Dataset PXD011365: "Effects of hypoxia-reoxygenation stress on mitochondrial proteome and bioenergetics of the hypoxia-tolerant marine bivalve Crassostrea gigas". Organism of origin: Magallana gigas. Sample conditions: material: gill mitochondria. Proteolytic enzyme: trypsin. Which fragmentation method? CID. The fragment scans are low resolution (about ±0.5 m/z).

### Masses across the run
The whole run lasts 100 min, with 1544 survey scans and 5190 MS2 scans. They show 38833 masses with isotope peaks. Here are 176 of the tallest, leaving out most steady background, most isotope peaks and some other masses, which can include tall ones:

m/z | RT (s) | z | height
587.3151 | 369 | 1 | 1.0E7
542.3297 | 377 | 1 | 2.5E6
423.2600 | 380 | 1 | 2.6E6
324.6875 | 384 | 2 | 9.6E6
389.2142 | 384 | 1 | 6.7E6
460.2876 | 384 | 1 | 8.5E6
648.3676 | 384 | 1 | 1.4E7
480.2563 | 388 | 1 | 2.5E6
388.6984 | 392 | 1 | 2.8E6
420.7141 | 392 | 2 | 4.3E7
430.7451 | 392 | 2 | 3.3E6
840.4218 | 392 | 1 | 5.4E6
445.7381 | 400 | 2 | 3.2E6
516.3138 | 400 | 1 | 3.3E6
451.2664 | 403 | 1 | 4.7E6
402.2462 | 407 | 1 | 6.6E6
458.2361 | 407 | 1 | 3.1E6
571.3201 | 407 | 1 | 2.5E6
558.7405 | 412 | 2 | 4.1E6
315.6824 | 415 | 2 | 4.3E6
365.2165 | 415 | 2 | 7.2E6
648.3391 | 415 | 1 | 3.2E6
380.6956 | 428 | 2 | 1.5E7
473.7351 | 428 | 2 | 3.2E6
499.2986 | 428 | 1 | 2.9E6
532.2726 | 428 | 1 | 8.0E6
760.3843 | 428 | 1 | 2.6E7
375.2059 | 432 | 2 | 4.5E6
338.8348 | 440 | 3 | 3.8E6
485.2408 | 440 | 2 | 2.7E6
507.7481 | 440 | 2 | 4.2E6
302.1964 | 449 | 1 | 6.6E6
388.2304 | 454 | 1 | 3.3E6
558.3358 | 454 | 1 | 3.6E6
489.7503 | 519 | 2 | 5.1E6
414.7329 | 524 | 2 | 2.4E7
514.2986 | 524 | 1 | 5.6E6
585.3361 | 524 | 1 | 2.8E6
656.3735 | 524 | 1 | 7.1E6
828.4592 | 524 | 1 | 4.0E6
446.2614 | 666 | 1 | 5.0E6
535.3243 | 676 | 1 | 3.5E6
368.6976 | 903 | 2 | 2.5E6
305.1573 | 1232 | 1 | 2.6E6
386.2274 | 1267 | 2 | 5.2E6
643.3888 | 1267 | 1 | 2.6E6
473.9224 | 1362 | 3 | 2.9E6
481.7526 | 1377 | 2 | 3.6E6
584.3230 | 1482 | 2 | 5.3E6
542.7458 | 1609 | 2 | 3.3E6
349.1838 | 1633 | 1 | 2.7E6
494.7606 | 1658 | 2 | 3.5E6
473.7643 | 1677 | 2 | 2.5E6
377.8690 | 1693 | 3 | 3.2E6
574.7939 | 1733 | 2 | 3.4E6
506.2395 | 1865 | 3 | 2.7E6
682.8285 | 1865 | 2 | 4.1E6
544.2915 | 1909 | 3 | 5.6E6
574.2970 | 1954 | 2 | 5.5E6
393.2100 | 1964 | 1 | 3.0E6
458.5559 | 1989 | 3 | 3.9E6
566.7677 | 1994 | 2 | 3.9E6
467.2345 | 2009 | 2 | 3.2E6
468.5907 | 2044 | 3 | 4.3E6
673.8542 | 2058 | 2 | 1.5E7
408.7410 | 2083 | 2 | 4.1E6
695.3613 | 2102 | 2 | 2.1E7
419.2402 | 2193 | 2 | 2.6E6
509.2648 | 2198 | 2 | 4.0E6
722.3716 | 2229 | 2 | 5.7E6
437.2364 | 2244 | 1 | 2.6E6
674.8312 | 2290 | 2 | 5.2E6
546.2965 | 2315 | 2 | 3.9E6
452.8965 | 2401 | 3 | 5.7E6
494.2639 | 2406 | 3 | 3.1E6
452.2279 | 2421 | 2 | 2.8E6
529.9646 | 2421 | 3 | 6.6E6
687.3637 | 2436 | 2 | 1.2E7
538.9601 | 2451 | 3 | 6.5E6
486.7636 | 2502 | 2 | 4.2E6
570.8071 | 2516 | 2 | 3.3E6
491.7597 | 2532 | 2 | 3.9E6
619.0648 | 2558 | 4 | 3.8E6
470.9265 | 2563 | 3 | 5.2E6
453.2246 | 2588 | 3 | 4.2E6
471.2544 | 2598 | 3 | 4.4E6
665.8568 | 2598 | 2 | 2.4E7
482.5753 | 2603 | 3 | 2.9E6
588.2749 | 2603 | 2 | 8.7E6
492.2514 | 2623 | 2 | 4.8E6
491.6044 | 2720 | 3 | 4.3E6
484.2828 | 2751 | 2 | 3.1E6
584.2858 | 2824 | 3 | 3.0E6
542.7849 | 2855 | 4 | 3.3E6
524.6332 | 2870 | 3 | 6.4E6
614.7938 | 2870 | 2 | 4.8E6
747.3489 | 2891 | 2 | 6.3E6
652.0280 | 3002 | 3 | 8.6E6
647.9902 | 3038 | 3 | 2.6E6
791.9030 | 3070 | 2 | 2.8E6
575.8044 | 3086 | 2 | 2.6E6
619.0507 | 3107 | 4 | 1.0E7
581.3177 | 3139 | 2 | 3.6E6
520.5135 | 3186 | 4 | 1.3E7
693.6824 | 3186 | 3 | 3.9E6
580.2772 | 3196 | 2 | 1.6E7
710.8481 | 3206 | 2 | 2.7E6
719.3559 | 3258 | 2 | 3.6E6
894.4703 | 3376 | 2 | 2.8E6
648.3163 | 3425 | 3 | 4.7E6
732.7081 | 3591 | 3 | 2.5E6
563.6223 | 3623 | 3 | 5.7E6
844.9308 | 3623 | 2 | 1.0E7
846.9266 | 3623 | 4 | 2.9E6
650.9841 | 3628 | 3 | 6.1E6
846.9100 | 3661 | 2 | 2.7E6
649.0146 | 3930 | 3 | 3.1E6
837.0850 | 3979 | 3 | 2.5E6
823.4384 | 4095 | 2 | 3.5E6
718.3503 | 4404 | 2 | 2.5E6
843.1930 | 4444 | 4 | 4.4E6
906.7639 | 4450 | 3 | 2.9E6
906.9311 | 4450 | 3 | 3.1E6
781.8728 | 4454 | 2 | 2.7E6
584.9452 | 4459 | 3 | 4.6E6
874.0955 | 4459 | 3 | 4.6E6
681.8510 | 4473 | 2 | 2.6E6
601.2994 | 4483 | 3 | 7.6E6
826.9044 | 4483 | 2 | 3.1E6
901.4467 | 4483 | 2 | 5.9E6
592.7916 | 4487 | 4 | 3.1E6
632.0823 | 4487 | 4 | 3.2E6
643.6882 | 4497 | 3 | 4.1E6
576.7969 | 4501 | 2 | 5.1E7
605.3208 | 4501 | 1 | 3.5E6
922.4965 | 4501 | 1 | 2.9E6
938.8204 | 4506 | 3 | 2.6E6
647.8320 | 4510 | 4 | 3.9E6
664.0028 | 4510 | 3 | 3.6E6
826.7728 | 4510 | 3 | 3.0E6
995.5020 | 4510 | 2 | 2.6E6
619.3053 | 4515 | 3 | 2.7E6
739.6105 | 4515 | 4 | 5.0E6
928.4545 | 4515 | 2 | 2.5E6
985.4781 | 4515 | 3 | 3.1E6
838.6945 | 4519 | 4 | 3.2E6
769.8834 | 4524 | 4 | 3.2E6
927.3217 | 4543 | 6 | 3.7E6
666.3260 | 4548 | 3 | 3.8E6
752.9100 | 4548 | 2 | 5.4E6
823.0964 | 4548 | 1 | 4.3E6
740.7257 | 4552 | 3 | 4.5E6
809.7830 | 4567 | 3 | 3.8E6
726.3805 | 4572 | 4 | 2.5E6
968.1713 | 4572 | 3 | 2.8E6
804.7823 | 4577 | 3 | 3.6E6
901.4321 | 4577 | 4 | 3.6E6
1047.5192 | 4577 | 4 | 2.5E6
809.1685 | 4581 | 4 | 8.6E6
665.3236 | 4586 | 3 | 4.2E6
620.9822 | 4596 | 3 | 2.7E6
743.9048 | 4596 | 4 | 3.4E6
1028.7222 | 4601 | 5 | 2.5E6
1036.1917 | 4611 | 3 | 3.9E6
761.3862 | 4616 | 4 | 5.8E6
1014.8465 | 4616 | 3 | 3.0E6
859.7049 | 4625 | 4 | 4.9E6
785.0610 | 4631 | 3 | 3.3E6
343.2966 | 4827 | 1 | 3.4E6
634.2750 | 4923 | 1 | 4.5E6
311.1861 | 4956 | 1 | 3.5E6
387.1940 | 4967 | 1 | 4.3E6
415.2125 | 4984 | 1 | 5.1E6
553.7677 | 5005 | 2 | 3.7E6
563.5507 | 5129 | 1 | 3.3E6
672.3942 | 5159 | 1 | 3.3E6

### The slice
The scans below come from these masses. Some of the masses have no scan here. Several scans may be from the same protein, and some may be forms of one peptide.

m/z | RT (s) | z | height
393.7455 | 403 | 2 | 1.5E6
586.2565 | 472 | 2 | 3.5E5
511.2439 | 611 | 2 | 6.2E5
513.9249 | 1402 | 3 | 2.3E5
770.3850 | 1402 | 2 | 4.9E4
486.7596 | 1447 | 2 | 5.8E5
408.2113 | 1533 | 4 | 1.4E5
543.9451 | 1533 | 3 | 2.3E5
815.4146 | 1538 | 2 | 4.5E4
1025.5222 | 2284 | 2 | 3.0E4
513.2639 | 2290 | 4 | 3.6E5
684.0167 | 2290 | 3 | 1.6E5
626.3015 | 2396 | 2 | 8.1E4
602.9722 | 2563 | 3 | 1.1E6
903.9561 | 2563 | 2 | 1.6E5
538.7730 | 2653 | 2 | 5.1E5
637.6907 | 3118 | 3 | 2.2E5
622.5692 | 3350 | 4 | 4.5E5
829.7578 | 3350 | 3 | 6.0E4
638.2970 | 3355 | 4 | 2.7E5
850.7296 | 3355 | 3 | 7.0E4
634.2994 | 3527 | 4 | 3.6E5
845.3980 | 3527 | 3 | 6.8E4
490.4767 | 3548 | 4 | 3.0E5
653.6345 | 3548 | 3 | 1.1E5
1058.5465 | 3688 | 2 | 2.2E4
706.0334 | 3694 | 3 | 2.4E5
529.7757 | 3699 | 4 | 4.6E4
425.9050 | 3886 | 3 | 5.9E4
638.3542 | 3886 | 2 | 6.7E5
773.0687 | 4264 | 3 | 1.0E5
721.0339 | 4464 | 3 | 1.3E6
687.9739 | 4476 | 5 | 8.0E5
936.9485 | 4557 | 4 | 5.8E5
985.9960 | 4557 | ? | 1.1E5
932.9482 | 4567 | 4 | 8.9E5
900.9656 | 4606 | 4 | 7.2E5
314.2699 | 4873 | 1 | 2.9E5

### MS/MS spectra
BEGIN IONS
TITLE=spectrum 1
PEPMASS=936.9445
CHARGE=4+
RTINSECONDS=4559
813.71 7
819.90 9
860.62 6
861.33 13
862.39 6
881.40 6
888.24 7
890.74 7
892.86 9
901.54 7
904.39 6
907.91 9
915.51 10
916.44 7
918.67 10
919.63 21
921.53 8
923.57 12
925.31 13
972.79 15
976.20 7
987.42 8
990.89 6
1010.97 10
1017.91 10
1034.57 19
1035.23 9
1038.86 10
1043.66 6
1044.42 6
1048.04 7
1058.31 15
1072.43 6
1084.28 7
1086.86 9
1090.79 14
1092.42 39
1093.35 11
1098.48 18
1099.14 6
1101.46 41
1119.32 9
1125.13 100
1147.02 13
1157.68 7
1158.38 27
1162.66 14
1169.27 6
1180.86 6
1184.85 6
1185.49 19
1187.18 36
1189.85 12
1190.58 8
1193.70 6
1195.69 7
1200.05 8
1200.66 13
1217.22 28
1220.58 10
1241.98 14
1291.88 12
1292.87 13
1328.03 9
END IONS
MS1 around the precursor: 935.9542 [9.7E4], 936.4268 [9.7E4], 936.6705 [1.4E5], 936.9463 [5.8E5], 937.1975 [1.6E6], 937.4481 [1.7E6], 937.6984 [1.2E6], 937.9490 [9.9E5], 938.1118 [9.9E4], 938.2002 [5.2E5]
Match: DASVAEAWLM(ox)AQEPYLHNHDYGDTLDAVENLIK, probability 90%
Protein: Spectrin beta chain (CGI_10013845, K1QFR9, Magallana gigas)
Assigned peaks:
mz,ion
901.54,y8
1072.43,b10-H2O
1090.79,b19 2+
1101.46,y28 3+
1125.13,y29 3+ or b30 3+
1187.18,y31 3+
1292.87,y22 2+

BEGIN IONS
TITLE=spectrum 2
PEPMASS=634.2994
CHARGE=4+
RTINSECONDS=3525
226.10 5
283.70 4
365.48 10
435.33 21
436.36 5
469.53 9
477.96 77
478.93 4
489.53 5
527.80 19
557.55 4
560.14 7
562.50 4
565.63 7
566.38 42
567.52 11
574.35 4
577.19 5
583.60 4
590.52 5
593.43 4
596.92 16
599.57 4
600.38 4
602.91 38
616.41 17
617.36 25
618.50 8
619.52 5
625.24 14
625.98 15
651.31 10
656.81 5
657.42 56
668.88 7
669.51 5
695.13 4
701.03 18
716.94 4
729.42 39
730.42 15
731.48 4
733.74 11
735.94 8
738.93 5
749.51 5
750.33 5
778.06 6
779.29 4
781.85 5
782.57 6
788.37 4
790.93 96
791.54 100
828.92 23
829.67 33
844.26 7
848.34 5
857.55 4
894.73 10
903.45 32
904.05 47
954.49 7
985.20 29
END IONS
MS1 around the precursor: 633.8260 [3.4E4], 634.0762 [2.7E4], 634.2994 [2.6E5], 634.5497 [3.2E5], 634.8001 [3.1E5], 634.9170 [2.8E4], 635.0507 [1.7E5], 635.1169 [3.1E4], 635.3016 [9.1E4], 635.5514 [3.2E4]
Match: MKDFGDKVTEGQEDPQYMFLR, probability 90%
Protein: Spectrin beta chain (CGI_10013845, K1QFR9, Magallana gigas)
Assigned peaks:
mz,ion
365.48,y5 2+
435.33,y3
436.36,y3 iso1
477.96,y7 2+
527.80,b14 3+
566.38,y4
567.52,y4 iso1
602.91,b16 3+
657.42,b17 3+
668.88,b12 2+
701.03,b18 3+
729.42,y5
730.42,y5 iso1
733.74,b13 2+
790.93,b14 2+
857.55,y6
894.73,b16-H2O 2+
903.45,b16 2+
954.49,y7
985.20,b17 2+

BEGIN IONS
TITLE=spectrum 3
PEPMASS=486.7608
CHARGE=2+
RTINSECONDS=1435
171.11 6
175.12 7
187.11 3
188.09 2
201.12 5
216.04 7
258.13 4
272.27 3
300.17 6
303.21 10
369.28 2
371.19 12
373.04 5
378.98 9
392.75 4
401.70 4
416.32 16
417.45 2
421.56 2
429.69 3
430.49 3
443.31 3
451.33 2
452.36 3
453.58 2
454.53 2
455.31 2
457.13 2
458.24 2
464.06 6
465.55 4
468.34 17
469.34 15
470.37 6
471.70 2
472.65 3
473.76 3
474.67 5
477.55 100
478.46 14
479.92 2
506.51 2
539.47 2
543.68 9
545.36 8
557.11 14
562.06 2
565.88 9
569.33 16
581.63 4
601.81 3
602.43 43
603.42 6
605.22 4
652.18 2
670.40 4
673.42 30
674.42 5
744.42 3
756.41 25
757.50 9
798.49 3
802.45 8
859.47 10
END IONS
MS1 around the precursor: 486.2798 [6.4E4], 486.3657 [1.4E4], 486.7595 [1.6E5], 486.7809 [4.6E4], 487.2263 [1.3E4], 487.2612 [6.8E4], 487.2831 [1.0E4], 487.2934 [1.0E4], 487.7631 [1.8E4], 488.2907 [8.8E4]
Match: LGEAGELQR, probability 99%
Protein: Spectrin beta chain (CGI_10013845, K1QFR9, Magallana gigas)
Assigned peaks:
mz,ion
171.11,b2
175.12,y1
272.27,a3
300.17,b3
303.21,y2
371.19,b4
416.32,y3
417.45,y3 iso1
477.55,precursor-H2O 2+
545.36,y4
602.43,y5
603.42,y5 iso1
670.40,b7
673.42,y6
674.42,y6 iso1
798.49,b8
802.45,y7
859.47,y8

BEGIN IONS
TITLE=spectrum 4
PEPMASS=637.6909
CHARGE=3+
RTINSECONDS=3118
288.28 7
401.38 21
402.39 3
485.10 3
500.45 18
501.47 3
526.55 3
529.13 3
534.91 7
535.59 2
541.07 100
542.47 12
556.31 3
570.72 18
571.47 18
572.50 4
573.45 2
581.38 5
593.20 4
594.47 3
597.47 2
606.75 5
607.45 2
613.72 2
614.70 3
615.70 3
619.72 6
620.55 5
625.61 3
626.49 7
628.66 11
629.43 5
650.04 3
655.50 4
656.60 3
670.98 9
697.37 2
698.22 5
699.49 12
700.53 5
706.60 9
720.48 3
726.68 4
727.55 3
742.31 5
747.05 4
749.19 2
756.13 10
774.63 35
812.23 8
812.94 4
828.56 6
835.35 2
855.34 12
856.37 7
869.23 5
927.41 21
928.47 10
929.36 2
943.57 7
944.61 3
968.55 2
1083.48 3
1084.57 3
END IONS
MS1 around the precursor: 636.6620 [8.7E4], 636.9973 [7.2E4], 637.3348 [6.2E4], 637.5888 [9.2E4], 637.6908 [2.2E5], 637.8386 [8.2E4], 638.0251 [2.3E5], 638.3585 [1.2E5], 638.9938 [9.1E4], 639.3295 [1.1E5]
Match: IKEGQVAELDEQAVILR, probability 99%
Protein: Spectrin beta chain (CGI_10013845, K1QFR9, Magallana gigas)
Assigned peaks:
mz,ion
288.28,y2
401.38,y3
402.39,y3 iso1
500.45,y4
501.47,y4 iso1
542.47,b10 2+
556.31,b5
571.47,y5
572.50,y5 iso1
655.50,b6
670.98,b12 2+
699.49,y6
700.53,y6 iso1
706.60,b13 2+
756.13,b14 2+
828.56,y7
869.23,b16 2+
943.57,y8
944.61,y8 iso1
968.55,b9

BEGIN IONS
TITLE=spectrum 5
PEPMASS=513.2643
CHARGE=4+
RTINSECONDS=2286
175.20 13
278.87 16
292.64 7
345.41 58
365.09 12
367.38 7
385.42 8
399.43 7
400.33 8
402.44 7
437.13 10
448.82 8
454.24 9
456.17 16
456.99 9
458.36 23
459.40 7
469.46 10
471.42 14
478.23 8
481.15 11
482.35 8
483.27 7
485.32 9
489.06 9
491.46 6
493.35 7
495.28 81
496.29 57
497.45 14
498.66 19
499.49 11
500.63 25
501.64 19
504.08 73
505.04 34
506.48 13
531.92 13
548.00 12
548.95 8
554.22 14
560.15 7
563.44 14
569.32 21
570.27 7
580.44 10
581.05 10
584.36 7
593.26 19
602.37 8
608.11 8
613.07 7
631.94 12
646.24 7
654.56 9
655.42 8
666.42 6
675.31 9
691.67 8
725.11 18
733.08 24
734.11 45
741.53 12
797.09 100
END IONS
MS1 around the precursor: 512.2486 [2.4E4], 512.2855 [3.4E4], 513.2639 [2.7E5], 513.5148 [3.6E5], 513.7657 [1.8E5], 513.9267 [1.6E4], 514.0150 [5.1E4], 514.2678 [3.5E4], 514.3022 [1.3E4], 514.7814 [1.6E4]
Match: SRNLIADEHPESDQIAVR, probability 99%
Protein: Spectrin beta chain (CGI_10013845, K1QFR9, Magallana gigas)
Assigned peaks:
mz,ion
175.20,y1
345.41,y3
458.36,y4
471.42,b4
584.36,b5
631.94,b11 2+ or y11-H2O 2+
666.42,b12-H2O 2+
733.08,b13 2+
734.11,y13 2+
797.09,b14 2+

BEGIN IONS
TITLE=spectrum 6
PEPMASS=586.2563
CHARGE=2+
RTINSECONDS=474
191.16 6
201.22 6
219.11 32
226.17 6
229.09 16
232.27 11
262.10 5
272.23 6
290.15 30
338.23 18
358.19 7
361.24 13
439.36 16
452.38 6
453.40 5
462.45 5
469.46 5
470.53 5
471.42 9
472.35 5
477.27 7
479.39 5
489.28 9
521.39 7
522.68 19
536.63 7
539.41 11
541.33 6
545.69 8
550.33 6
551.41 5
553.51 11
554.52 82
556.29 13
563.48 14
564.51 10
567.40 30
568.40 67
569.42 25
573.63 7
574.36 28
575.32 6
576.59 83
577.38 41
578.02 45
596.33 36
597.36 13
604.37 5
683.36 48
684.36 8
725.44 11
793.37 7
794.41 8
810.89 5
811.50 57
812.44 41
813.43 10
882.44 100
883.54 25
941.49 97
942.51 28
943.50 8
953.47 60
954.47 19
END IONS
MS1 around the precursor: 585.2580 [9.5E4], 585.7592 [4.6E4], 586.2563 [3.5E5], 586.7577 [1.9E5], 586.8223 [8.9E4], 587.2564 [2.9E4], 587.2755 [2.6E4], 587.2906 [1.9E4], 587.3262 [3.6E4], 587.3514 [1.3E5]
Match: M(ox)AAAQDETYR, probability 99%
Protein: Spectrin beta chain (CGI_10013845, K1QFR9, Magallana gigas)
Assigned peaks:
mz,ion
191.16,a2
201.22,b2-H2O
219.11,b2
262.10,a3
272.23,b3-H2O
290.15,b3
338.23,y2
361.24,b4
439.36,y3
477.27,y8 2+
489.28,b5
550.33,y4-H2O
568.40,y4
569.42,y4 iso1
604.37,b6
683.36,y5
684.36,y5 iso1
793.37,y6-H2O
794.41,y6-NH3
811.50,y6
882.44,y7
883.54,y7 iso1
953.47,y8
954.47,y8 iso1

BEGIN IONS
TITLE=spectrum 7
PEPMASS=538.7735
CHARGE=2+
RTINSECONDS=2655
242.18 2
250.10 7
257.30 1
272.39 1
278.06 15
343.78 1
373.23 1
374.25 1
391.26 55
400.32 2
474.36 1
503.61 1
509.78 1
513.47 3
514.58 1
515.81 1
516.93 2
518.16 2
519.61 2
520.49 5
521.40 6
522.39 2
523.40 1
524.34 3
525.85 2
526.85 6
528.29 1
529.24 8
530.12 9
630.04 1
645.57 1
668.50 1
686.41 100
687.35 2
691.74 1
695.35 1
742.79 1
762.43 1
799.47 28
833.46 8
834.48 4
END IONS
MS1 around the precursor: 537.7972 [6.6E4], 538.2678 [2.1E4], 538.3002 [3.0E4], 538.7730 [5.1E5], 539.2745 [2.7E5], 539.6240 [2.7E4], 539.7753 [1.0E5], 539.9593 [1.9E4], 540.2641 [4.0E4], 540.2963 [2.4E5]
Match: NYIPDELGR, probability 90%
Protein: Spectrin beta chain (CGI_10013845, K1QFR9, Magallana gigas)
Assigned peaks:
mz,ion
250.10,a2
278.06,b2
391.26,b3
400.32,y7 2+
530.12,precursor-H2O 2+
686.41,y6
687.35,y6 iso1
799.47,y7

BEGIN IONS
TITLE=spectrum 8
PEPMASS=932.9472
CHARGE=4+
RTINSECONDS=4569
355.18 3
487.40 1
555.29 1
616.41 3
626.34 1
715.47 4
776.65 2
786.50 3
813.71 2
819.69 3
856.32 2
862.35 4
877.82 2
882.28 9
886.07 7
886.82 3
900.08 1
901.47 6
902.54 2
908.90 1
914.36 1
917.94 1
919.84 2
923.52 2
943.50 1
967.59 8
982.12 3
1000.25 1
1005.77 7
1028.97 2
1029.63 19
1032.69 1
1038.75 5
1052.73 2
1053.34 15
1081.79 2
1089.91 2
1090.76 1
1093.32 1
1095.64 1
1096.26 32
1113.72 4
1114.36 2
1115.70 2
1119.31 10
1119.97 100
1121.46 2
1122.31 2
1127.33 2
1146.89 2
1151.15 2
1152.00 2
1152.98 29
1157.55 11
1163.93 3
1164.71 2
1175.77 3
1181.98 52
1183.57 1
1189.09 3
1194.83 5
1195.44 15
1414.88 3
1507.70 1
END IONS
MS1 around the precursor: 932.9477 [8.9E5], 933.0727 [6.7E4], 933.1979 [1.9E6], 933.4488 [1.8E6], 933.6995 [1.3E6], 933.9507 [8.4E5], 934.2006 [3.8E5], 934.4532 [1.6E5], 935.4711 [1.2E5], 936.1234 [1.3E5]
Relative to scan 1, this peptide measures about 15.99 Da lighter. The peaks in common include that scan's y8. Moved by the same mass, divided by the ion's charge: scan 1's y28 3+ to 1096.26, y31 3+ to 1181.98.
Match: DASVAEAWLMAQEPYLHNHDYGDTLDAVENLIK, probability 99%
Protein: Spectrin beta chain (CGI_10013845, K1QFR9, Magallana gigas)
Assigned peaks:
mz,ion
616.41,y5
715.47,y6
776.65,y20 3+
786.50,y7
819.69,y21 3+
862.35,y22 3+
886.07,y23 3+
901.47,y8
902.54,y8 iso1
1029.63,y26 3+
1053.34,y27 3+
1096.26,y28 3+
1119.97,y29 3+ or b30 3+
1152.98,y30 3+
1157.55,b31 3+
1181.98,y31 3+
1414.88,b25 2+

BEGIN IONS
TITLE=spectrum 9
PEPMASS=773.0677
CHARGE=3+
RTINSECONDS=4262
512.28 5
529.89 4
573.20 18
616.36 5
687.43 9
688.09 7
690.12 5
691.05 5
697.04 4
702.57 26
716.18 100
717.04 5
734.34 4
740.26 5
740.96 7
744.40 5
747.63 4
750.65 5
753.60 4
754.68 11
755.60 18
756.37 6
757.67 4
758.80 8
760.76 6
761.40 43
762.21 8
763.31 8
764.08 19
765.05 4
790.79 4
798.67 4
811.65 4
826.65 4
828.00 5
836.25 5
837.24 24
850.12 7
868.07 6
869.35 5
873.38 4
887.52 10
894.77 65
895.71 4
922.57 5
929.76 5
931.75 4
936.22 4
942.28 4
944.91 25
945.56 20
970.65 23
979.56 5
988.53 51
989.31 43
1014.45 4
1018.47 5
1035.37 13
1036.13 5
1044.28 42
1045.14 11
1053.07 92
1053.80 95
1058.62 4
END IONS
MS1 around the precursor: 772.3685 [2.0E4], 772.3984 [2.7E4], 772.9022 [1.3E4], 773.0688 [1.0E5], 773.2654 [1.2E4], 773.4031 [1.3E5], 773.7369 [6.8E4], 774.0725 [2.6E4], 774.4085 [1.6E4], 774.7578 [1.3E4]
Match: VIESTDELGNDLAGVMTLQRR, probability 90%
Protein: Spectrin beta chain (CGI_10013845, K1QFR9, Magallana gigas)
Assigned peaks:
mz,ion
573.20,y10 2+
687.43,y12 2+
702.57,y19 3+
716.18,y13 2+
837.24,y15 2+
887.52,b8
894.77,y16 2+
944.91,y17 2+
988.53,y18 2+
1053.07,y19 2+
1058.62,b10

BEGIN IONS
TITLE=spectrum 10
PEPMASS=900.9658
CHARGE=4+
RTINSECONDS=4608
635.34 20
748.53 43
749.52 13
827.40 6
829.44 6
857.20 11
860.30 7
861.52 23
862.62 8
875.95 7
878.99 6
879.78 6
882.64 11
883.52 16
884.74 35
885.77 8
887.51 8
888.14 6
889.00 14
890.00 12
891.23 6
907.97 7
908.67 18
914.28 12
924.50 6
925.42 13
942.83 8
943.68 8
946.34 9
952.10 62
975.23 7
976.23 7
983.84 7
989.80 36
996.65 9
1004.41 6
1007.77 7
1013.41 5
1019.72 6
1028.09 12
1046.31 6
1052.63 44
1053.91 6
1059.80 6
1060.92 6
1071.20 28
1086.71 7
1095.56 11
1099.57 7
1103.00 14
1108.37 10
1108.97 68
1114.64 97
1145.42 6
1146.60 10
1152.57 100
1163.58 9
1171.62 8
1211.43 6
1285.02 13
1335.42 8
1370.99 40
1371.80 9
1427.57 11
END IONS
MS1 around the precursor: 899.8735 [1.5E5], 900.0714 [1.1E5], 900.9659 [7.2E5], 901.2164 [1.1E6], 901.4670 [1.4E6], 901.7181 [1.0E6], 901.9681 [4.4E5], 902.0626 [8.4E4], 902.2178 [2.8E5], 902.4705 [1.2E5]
Match: IFSVVEVGQQLIDERHPQSEEFTALIDELMK, probability 99%
Protein: Spectrin beta chain (CGI_10013845, K1QFR9, Magallana gigas)
Assigned peaks:
mz,ion
635.34,y5
748.53,y6
749.52,y6 iso1
827.40,y14 2+
861.52,y7
862.62,y7 iso1
914.28,b24 3+
952.10,b25 3+
989.80,b26 3+
1028.09,b27 3+
1052.63,y27 3+
1071.20,b28 3+
1108.97,b29 3+
1114.64,y29 3+
1146.60,b20 2+
1152.57,b30 3+
1163.58,y30 3+ or y10-NH3
1211.43,b21 2+
1285.02,b22 2+
1335.42,b23 2+
1370.99,b24 2+
1427.57,b25 2+

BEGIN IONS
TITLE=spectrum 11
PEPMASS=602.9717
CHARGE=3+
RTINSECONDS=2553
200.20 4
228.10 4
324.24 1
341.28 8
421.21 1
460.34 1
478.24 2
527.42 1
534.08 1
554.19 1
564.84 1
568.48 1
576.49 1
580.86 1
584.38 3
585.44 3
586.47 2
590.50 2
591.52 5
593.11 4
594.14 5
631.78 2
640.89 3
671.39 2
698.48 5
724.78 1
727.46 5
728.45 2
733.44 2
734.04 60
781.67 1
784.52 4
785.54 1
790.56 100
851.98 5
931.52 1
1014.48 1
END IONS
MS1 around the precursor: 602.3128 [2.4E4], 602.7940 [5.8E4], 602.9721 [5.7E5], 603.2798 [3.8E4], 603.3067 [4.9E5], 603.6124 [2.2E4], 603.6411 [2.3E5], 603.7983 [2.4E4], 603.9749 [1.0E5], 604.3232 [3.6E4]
Compared with scan 5, the neutral mass is about 243.13 Da lighter. The peaks in common include that scan's y13 2+. Moved by the same mass: that scan's b4 to 228.10 (b2 here), b5 to 341.28 (b3 here).
Match: NLIADEHPESDQIAVR, probability 99%
Protein: Spectrin beta chain (CGI_10013845, K1QFR9, Magallana gigas)
Assigned peaks:
mz,ion
200.20,a2
228.10,b2
341.28,b3
640.89,y11 2+
698.48,y12 2+
734.04,y13 2+
790.56,y14 2+

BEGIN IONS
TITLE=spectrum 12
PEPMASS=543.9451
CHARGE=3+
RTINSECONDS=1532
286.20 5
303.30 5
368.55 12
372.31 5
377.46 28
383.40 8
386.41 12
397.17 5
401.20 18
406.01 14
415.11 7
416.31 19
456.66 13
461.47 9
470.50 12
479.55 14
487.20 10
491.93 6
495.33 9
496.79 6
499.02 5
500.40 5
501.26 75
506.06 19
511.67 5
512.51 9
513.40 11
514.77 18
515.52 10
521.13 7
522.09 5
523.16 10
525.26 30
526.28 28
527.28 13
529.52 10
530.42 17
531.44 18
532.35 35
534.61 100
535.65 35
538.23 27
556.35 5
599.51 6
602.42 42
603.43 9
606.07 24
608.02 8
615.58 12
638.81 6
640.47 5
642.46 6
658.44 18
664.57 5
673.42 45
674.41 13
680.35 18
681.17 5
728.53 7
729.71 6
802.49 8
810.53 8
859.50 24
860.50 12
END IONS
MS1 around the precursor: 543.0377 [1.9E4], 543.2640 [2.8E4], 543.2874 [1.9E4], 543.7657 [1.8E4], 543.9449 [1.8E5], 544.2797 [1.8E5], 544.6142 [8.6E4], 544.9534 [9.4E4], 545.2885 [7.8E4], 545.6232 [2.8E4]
Relative to scan 3, the neutral mass is about 657.31 Da heavier. Shared peaks include that scan's y2, y3, y5, y6, y7 and y8.
Match: ERDEKLGEAGELQR, probability 99%
Protein: Spectrin beta chain (CGI_10013845, K1QFR9, Magallana gigas)
Assigned peaks:
mz,ion
303.30,y2
386.41,b6 2+
401.20,b3
416.31,y3
470.50,b8-H2O 2+
479.55,b8 2+
501.26,y13 3+
514.77,b9 2+
530.42,b4
538.23,precursor-H2O 3+
602.42,y5
603.43,y5 iso1
608.02,b11 2+
615.58,y11 2+
640.47,b5-H2O
658.44,b5
673.42,y6
674.41,y6 iso1
728.53,b13 2+
802.49,y7
859.50,y8
860.50,y8 iso1

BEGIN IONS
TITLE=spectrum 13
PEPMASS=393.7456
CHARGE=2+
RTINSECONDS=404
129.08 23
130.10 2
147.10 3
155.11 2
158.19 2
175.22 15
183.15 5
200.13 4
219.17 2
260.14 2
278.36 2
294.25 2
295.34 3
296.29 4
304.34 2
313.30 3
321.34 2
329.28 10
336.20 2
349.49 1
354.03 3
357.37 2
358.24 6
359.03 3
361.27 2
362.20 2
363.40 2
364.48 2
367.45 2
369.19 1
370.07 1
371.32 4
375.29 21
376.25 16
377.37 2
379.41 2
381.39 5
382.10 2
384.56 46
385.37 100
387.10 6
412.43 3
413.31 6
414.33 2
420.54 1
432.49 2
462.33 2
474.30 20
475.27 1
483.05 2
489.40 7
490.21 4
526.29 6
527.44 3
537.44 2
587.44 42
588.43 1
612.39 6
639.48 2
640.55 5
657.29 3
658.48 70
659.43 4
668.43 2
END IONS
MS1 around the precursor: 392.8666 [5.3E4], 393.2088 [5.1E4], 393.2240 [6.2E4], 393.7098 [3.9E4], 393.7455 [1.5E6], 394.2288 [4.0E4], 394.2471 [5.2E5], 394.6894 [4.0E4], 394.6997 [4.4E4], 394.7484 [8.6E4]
Match: KALVAER, probability 90%
Protein: Spectrin beta chain (CGI_10013845, K1QFR9, Magallana gigas)
Assigned peaks:
mz,ion
175.22,y1
183.15,b2-NH3
200.13,b2
295.34,b3-H2O
296.29,b3-NH3
313.30,b3
358.24,y3-NH3
375.29,y3
384.56,precursor-H2O 2+
412.43,b4
474.30,y4
475.27,y4 iso1
587.44,y5
588.43,y5 iso1
612.39,b6
640.55,y6-H2O
658.48,y6
659.43,y6 iso1

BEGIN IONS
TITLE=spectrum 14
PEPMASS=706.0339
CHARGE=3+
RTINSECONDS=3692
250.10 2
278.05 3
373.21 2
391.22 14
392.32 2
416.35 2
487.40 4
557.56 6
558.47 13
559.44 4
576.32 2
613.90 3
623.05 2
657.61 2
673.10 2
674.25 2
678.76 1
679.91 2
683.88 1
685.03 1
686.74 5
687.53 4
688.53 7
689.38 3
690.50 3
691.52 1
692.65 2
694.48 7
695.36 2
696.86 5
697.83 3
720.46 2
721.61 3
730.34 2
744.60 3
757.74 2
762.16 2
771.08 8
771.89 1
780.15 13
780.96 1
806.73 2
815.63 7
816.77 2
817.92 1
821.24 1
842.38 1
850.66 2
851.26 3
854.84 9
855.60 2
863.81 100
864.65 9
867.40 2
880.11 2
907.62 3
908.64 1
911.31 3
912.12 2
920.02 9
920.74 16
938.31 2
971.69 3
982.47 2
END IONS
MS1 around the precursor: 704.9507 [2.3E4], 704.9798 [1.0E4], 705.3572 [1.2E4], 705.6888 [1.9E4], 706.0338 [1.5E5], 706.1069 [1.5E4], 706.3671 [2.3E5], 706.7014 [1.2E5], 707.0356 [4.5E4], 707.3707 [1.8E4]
Match: NYIPDELGRDAQSVAALQR, probability 99%
Protein: Spectrin beta chain (CGI_10013845, K1QFR9, Magallana gigas)
Assigned peaks:
mz,ion
391.22,b3
392.32,b3 iso1
416.35,y3
487.40,y4
558.47,y5
559.44,y5 iso1
744.60,y7
780.15,b14 2+
851.26,b16 2+
863.81,y16 2+
907.62,b17 2+
920.02,y17 2+
971.69,b18 2+

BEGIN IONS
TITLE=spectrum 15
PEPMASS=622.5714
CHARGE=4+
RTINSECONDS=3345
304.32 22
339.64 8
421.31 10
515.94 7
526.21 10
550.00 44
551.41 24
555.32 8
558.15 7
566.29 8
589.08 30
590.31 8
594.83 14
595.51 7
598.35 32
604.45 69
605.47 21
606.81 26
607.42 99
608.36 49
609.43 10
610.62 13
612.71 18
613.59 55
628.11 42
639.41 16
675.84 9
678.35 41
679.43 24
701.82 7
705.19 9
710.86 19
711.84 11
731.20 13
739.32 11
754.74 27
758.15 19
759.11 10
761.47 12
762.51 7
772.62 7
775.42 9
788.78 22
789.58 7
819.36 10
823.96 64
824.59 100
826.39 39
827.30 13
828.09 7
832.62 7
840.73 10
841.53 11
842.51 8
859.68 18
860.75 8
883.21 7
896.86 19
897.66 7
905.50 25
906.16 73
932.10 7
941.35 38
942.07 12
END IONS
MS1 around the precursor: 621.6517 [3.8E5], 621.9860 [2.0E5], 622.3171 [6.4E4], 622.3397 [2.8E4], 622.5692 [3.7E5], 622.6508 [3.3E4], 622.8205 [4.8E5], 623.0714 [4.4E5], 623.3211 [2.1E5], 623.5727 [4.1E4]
Match: LLNQHQQLKDEIDAYAPEYAK, probability 90%
Protein: Spectrin beta chain (CGI_10013845, K1QFR9, Magallana gigas)
Assigned peaks:
mz,ion
421.31,y7 2+
550.00,b14 3+
604.45,b15 3+
607.42,y5
608.36,y5 iso1
628.11,y16 3+ or b16 3+
678.35,y6
731.20,b12 2+
754.74,y19 3+
788.78,b13 2+
823.96,b14 2+
841.53,y7
905.50,b15 2+
932.10,b16-H2O 2+
941.35,b16 2+ or y16 2+

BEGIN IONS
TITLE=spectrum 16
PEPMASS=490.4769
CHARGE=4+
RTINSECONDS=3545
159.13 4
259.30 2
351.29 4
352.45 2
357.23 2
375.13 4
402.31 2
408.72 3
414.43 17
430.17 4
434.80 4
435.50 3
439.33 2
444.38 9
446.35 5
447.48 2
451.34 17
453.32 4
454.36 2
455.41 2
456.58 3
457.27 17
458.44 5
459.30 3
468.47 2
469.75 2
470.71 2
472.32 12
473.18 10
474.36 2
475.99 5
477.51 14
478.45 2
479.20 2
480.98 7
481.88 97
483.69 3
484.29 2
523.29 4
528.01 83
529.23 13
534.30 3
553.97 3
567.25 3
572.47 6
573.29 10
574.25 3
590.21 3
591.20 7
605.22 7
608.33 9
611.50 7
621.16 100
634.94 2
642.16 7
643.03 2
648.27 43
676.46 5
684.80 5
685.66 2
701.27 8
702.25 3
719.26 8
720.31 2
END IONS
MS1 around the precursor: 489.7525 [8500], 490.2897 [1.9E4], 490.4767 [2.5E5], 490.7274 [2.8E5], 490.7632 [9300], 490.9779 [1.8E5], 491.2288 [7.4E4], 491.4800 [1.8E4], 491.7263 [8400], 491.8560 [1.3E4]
Match: QDMTDQWADRWEHLK, probability 99%
Protein: Spectrin beta chain (CGI_10013845, K1QFR9, Magallana gigas)
Assigned peaks:
mz,ion
159.13,W immonium
375.13,b3
414.43,y9 3+
444.38,b7-H2O 2+
457.27,y10 3+
528.01,y8 2+
573.29,b5-H2O
591.20,b5
621.16,y9 2+
701.27,b6-H2O
719.26,b6
720.31,b6 iso1

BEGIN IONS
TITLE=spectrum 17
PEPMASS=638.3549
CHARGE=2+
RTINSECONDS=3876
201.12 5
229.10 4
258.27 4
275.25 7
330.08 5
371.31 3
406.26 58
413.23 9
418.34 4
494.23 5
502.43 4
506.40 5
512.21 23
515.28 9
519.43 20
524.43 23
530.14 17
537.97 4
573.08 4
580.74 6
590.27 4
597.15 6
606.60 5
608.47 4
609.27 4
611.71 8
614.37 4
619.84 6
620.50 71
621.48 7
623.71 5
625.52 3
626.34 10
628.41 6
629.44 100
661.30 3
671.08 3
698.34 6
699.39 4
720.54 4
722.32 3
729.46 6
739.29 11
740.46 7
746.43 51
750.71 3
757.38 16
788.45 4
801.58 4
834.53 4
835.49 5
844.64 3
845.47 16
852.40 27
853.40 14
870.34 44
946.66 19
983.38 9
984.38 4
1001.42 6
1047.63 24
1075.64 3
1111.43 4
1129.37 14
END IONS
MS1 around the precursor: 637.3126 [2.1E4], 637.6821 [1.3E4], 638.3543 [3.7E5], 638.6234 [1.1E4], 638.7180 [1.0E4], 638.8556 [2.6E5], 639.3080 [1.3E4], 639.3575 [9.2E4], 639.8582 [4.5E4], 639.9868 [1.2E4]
Match: DLTTVNLLMQK, probability 99%
Protein: Spectrin beta chain (CGI_10013845, K1QFR9, Magallana gigas)
Assigned peaks:
mz,ion
201.12,a2
229.10,b2
275.25,y2
330.08,b3
406.26,y3
413.23,b4-H2O
512.21,b5-H2O
515.28,y9-H2O 2+
519.43,y4
524.43,y9 2+
530.14,b5
614.37,y5-H2O
626.34,b6-H2O
629.44,precursor-H2O 2+
739.29,b7-H2O
746.43,y6
757.38,b7
845.47,y7
852.40,b8-H2O
853.40,b8-H2O iso1
870.34,b8
946.66,y8
983.38,b9-H2O
1001.42,b9
1047.63,y9
1129.37,b10

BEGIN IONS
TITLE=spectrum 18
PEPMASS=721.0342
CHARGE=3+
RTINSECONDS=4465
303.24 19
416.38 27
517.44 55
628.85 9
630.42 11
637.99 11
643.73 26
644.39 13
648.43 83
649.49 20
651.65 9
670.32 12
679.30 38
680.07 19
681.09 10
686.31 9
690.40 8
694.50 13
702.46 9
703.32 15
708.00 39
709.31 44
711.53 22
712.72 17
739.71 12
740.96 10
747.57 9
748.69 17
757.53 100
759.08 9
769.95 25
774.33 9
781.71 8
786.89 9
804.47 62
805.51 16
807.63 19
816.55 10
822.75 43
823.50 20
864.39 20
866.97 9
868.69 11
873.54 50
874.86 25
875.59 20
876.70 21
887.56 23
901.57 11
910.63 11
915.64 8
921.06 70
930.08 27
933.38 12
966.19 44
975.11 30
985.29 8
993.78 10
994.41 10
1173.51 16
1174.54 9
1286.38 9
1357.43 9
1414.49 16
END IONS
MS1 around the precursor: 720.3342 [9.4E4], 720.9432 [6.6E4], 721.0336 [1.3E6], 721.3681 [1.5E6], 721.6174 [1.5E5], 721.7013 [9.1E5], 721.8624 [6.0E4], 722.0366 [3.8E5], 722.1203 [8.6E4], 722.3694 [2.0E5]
Relative to scan 9, the neutral mass is about 156.10 Da lighter. Shared peaks include scan 9's b8. Moved by the same mass, divided by the ion's charge: scan 9's y13 2+ to 637.99 (y12 2+ here), y15 2+ to 759.08 (y14 2+ here), y16 2+ to 816.55 (y15 2+ here), y17 2+ to 866.97 (y16 2+ here), y18 2+ to 910.63 (y17 2+ here).
Match: VIESTDELGNDLAGVMTLQR, probability 99%
Protein: Spectrin beta chain (CGI_10013845, K1QFR9, Magallana gigas)
Assigned peaks:
mz,ion
303.24,y2
416.38,y3
517.44,y4
630.42,y5-H2O
637.99,y12 2+
648.43,y5
649.49,y5 iso1
679.30,b13 2+
694.50,y13 2+
708.00,b14 2+
747.57,y6
748.69,b15-H2O 2+
757.53,b15 2+
759.08,y14 2+
774.33,b7
804.47,y7
805.51,y7 iso1
807.63,y15-H2O 2+
816.55,y15 2+
822.75,b16 2+
866.97,y16 2+
873.54,b17 2+
875.59,y8
887.56,b8
901.57,y17-H2O 2+
910.63,y17 2+
921.06,b18-H2O 2+
930.08,b18 2+
966.19,y18-H2O 2+
975.11,y18 2+
985.29,b19-H2O 2+
994.41,b19 2+
1173.51,b11
1174.54,b11 iso1

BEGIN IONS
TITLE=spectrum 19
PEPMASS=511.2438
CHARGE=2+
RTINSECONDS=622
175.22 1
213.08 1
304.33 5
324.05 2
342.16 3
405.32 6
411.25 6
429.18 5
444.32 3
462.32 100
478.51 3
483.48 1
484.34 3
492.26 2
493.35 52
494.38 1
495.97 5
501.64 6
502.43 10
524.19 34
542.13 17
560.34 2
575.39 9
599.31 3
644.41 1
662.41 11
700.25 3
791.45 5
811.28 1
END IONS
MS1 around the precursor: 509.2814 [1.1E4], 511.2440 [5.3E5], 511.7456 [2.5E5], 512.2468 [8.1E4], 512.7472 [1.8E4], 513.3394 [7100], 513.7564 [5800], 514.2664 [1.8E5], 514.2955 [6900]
Match: ETESIGTER, probability 99%
Protein: Spectrin beta chain (CGI_10013845, K1QFR9, Magallana gigas)
Assigned peaks:
mz,ion
175.22,y1
304.33,y2
342.16,b3-H2O
405.32,y3
429.18,b4-H2O
444.32,y4-H2O
462.32,y4
502.43,precursor-H2O 2+
560.34,b5
575.39,y5
599.31,b6-H2O
644.41,y6-H2O
662.41,y6
700.25,b7-H2O
791.45,y7

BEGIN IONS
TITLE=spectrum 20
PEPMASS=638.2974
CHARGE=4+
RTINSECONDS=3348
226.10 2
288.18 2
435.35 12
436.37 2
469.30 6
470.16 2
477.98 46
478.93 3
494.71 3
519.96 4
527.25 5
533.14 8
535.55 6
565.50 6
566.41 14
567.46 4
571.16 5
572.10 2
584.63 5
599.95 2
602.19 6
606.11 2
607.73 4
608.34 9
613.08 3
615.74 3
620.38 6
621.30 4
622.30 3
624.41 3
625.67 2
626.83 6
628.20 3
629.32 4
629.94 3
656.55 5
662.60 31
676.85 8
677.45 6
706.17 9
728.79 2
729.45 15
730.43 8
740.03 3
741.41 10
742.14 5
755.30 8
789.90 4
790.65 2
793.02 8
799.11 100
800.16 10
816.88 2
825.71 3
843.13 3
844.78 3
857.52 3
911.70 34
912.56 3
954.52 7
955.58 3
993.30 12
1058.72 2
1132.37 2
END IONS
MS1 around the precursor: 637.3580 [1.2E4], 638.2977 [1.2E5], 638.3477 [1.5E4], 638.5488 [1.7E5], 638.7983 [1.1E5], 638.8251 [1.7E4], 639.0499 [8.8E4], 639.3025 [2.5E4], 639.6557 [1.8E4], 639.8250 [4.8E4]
Against scan 2, the neutral mass is about 15.99 Da heavier. Recurring here: scan 2's y3, y4, y5, y6, y7 and y7 2+. Shifted by that mass, divided by the ion's charge: that scan's b12 2+ to 676.85, b13 2+ to 741.41, b14 2+ to 799.11, b16 2+ to 911.70, b16 3+ to 608.34.
Match: M(ox)KDFGDKVTEGQEDPQYMFLR, probability 99%
Protein: Spectrin beta chain (CGI_10013845, K1QFR9, Magallana gigas)
Assigned peaks:
mz,ion
288.18,y2
435.35,y3
436.37,y3 iso1
477.98,y7 2+
566.41,y4
567.46,y4 iso1
608.34,b16 3+
613.08,b11 2+
662.60,b17 3+
676.85,b12 2+
706.17,b18 3+
729.45,y5
730.43,y5 iso1
741.41,b13 2+
799.11,b14 2+
857.52,y6
911.70,b16 2+
954.52,y7
955.58,y7 iso1
993.30,b17 2+
1058.72,b18 2+

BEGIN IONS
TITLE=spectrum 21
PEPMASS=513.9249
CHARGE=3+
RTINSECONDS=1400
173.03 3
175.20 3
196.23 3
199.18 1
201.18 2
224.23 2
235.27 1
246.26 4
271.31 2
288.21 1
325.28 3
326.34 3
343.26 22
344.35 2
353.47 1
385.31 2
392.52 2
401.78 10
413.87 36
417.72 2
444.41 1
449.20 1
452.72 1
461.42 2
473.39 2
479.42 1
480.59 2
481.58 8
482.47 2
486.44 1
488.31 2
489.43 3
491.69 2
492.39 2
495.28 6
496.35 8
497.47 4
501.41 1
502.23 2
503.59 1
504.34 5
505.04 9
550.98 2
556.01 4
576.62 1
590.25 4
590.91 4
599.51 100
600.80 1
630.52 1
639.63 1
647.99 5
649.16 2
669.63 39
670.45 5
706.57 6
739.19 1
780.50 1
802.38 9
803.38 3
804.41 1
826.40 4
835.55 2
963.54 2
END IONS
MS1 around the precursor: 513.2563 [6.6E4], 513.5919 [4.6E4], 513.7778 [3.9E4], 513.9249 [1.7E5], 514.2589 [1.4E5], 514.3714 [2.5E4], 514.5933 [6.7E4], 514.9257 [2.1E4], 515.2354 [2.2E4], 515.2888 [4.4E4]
Match: KVDPHQESMIEAR, probability 99%
Protein: Spectrin beta chain (CGI_10013845, K1QFR9, Magallana gigas)
Assigned peaks:
mz,ion
175.20,y1
246.26,y2
325.28,b3-H2O
326.34,b3-NH3
343.26,b3
550.98,y9 2+
599.51,y10 2+
963.54,y8

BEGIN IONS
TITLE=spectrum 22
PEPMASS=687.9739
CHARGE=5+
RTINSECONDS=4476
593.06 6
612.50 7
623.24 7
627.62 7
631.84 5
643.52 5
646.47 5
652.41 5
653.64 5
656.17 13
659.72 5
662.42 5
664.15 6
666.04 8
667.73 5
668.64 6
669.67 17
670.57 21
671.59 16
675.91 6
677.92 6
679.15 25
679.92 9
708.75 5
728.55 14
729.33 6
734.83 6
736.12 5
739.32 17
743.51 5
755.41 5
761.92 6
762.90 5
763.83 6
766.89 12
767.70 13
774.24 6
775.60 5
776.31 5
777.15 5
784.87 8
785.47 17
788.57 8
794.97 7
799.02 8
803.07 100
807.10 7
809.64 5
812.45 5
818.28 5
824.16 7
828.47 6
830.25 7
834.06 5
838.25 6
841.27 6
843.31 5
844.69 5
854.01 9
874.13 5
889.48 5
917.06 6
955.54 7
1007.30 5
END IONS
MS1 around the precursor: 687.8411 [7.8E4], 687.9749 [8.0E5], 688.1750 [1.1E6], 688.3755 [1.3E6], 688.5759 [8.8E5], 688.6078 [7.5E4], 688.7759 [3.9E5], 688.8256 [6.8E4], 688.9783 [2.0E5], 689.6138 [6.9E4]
Match: DLAAIQAKLESLQGEAEKLQDTKPEEAQIIR, probability 90%
Protein: Spectrin beta chain (CGI_10013845, K1QFR9, Magallana gigas)
Assigned peaks:
mz,ion
670.57,b19 3+
728.55,y19 3+
785.47,b22 3+
955.54,y8

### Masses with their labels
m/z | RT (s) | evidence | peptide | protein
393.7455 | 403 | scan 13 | KALVAER | Spectrin beta chain (K1QFR9)
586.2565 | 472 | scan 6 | M(ox)AAAQDETYR | Spectrin beta chain (K1QFR9)
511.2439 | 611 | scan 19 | ETESIGTER | Spectrin beta chain (K1QFR9)
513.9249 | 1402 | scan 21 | KVDPHQESMIEAR | Spectrin beta chain (K1QFR9)
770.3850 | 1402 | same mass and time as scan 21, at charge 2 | KVDPHQESMIEAR | Spectrin beta chain (K1QFR9)
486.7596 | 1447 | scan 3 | LGEAGELQR | Spectrin beta chain (K1QFR9)
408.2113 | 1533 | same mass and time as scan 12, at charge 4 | ERDEKLGEAGELQR | Spectrin beta chain (K1QFR9)
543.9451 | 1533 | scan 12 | ERDEKLGEAGELQR | Spectrin beta chain (K1QFR9)
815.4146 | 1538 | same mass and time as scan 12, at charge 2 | ERDEKLGEAGELQR | Spectrin beta chain (K1QFR9)
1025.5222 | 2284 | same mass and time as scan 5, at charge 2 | SRNLIADEHPESDQIAVR | Spectrin beta chain (K1QFR9)
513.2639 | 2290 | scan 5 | SRNLIADEHPESDQIAVR | Spectrin beta chain (K1QFR9)
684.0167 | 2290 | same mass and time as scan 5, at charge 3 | SRNLIADEHPESDQIAVR | Spectrin beta chain (K1QFR9)
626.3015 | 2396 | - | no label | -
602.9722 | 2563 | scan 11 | NLIADEHPESDQIAVR | Spectrin beta chain (K1QFR9)
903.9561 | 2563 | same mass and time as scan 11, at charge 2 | NLIADEHPESDQIAVR | Spectrin beta chain (K1QFR9)
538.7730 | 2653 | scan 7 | NYIPDELGR | Spectrin beta chain (K1QFR9)
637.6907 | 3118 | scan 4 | IKEGQVAELDEQAVILR | Spectrin beta chain (K1QFR9)
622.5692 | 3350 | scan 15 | LLNQHQQLKDEIDAYAPEYAK | Spectrin beta chain (K1QFR9)
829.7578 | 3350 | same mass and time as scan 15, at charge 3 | LLNQHQQLKDEIDAYAPEYAK | Spectrin beta chain (K1QFR9)
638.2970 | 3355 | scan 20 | M(ox)KDFGDKVTEGQEDPQYMFLR | Spectrin beta chain (K1QFR9)
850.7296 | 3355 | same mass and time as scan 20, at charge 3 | M(ox)KDFGDKVTEGQEDPQYMFLR | Spectrin beta chain (K1QFR9)
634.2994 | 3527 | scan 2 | MKDFGDKVTEGQEDPQYMFLR | Spectrin beta chain (K1QFR9)
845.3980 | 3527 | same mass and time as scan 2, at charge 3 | MKDFGDKVTEGQEDPQYMFLR | Spectrin beta chain (K1QFR9)
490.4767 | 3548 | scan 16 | QDMTDQWADRWEHLK | Spectrin beta chain (K1QFR9)
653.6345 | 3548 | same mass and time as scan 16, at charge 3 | QDMTDQWADRWEHLK | Spectrin beta chain (K1QFR9)
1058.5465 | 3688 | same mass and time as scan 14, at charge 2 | NYIPDELGRDAQSVAALQR | Spectrin beta chain (K1QFR9)
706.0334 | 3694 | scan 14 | NYIPDELGRDAQSVAALQR | Spectrin beta chain (K1QFR9)
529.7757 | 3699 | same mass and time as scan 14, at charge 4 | NYIPDELGRDAQSVAALQR | Spectrin beta chain (K1QFR9)
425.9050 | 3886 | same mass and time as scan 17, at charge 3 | DLTTVNLLMQK | Spectrin beta chain (K1QFR9)
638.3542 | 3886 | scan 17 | DLTTVNLLMQK | Spectrin beta chain (K1QFR9)
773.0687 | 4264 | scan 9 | VIESTDELGNDLAGVMTLQRR | Spectrin beta chain (K1QFR9)
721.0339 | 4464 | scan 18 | VIESTDELGNDLAGVMTLQR | Spectrin beta chain (K1QFR9)
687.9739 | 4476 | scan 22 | DLAAIQAKLESLQGEAEKLQDTKPEEAQIIR | Spectrin beta chain (K1QFR9)
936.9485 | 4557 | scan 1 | DASVAEAWLM(ox)AQEPYLHNHDYGDTLDAVENLIK | Spectrin beta chain (K1QFR9)
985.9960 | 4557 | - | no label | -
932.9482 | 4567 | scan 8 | DASVAEAWLMAQEPYLHNHDYGDTLDAVENLIK | Spectrin beta chain (K1QFR9)
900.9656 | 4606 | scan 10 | IFSVVEVGQQLIDERHPQSEEFTALIDELMK | Spectrin beta chain (K1QFR9)
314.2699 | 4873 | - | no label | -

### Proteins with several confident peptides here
- Scans 1, 2, 3, 4, 5, 6, 7, 8, 9, 10, 11, 12, 13, 14, 15, 16, 17, 18, 19, 20, 21 and 22: 20 peptides of Spectrin beta chain (CGI_10013845, K1QFR9, Magallana gigas). These scans cover residues 972-992, 999-1029, 1048-1061, 1095-1136, 1290-1299, 1407-1417, 1427-1463, 1538-1568, 1651-1668, 1742-1750, 1822-1840, 1996-2010 and 2021-2053 of its 2419 residues.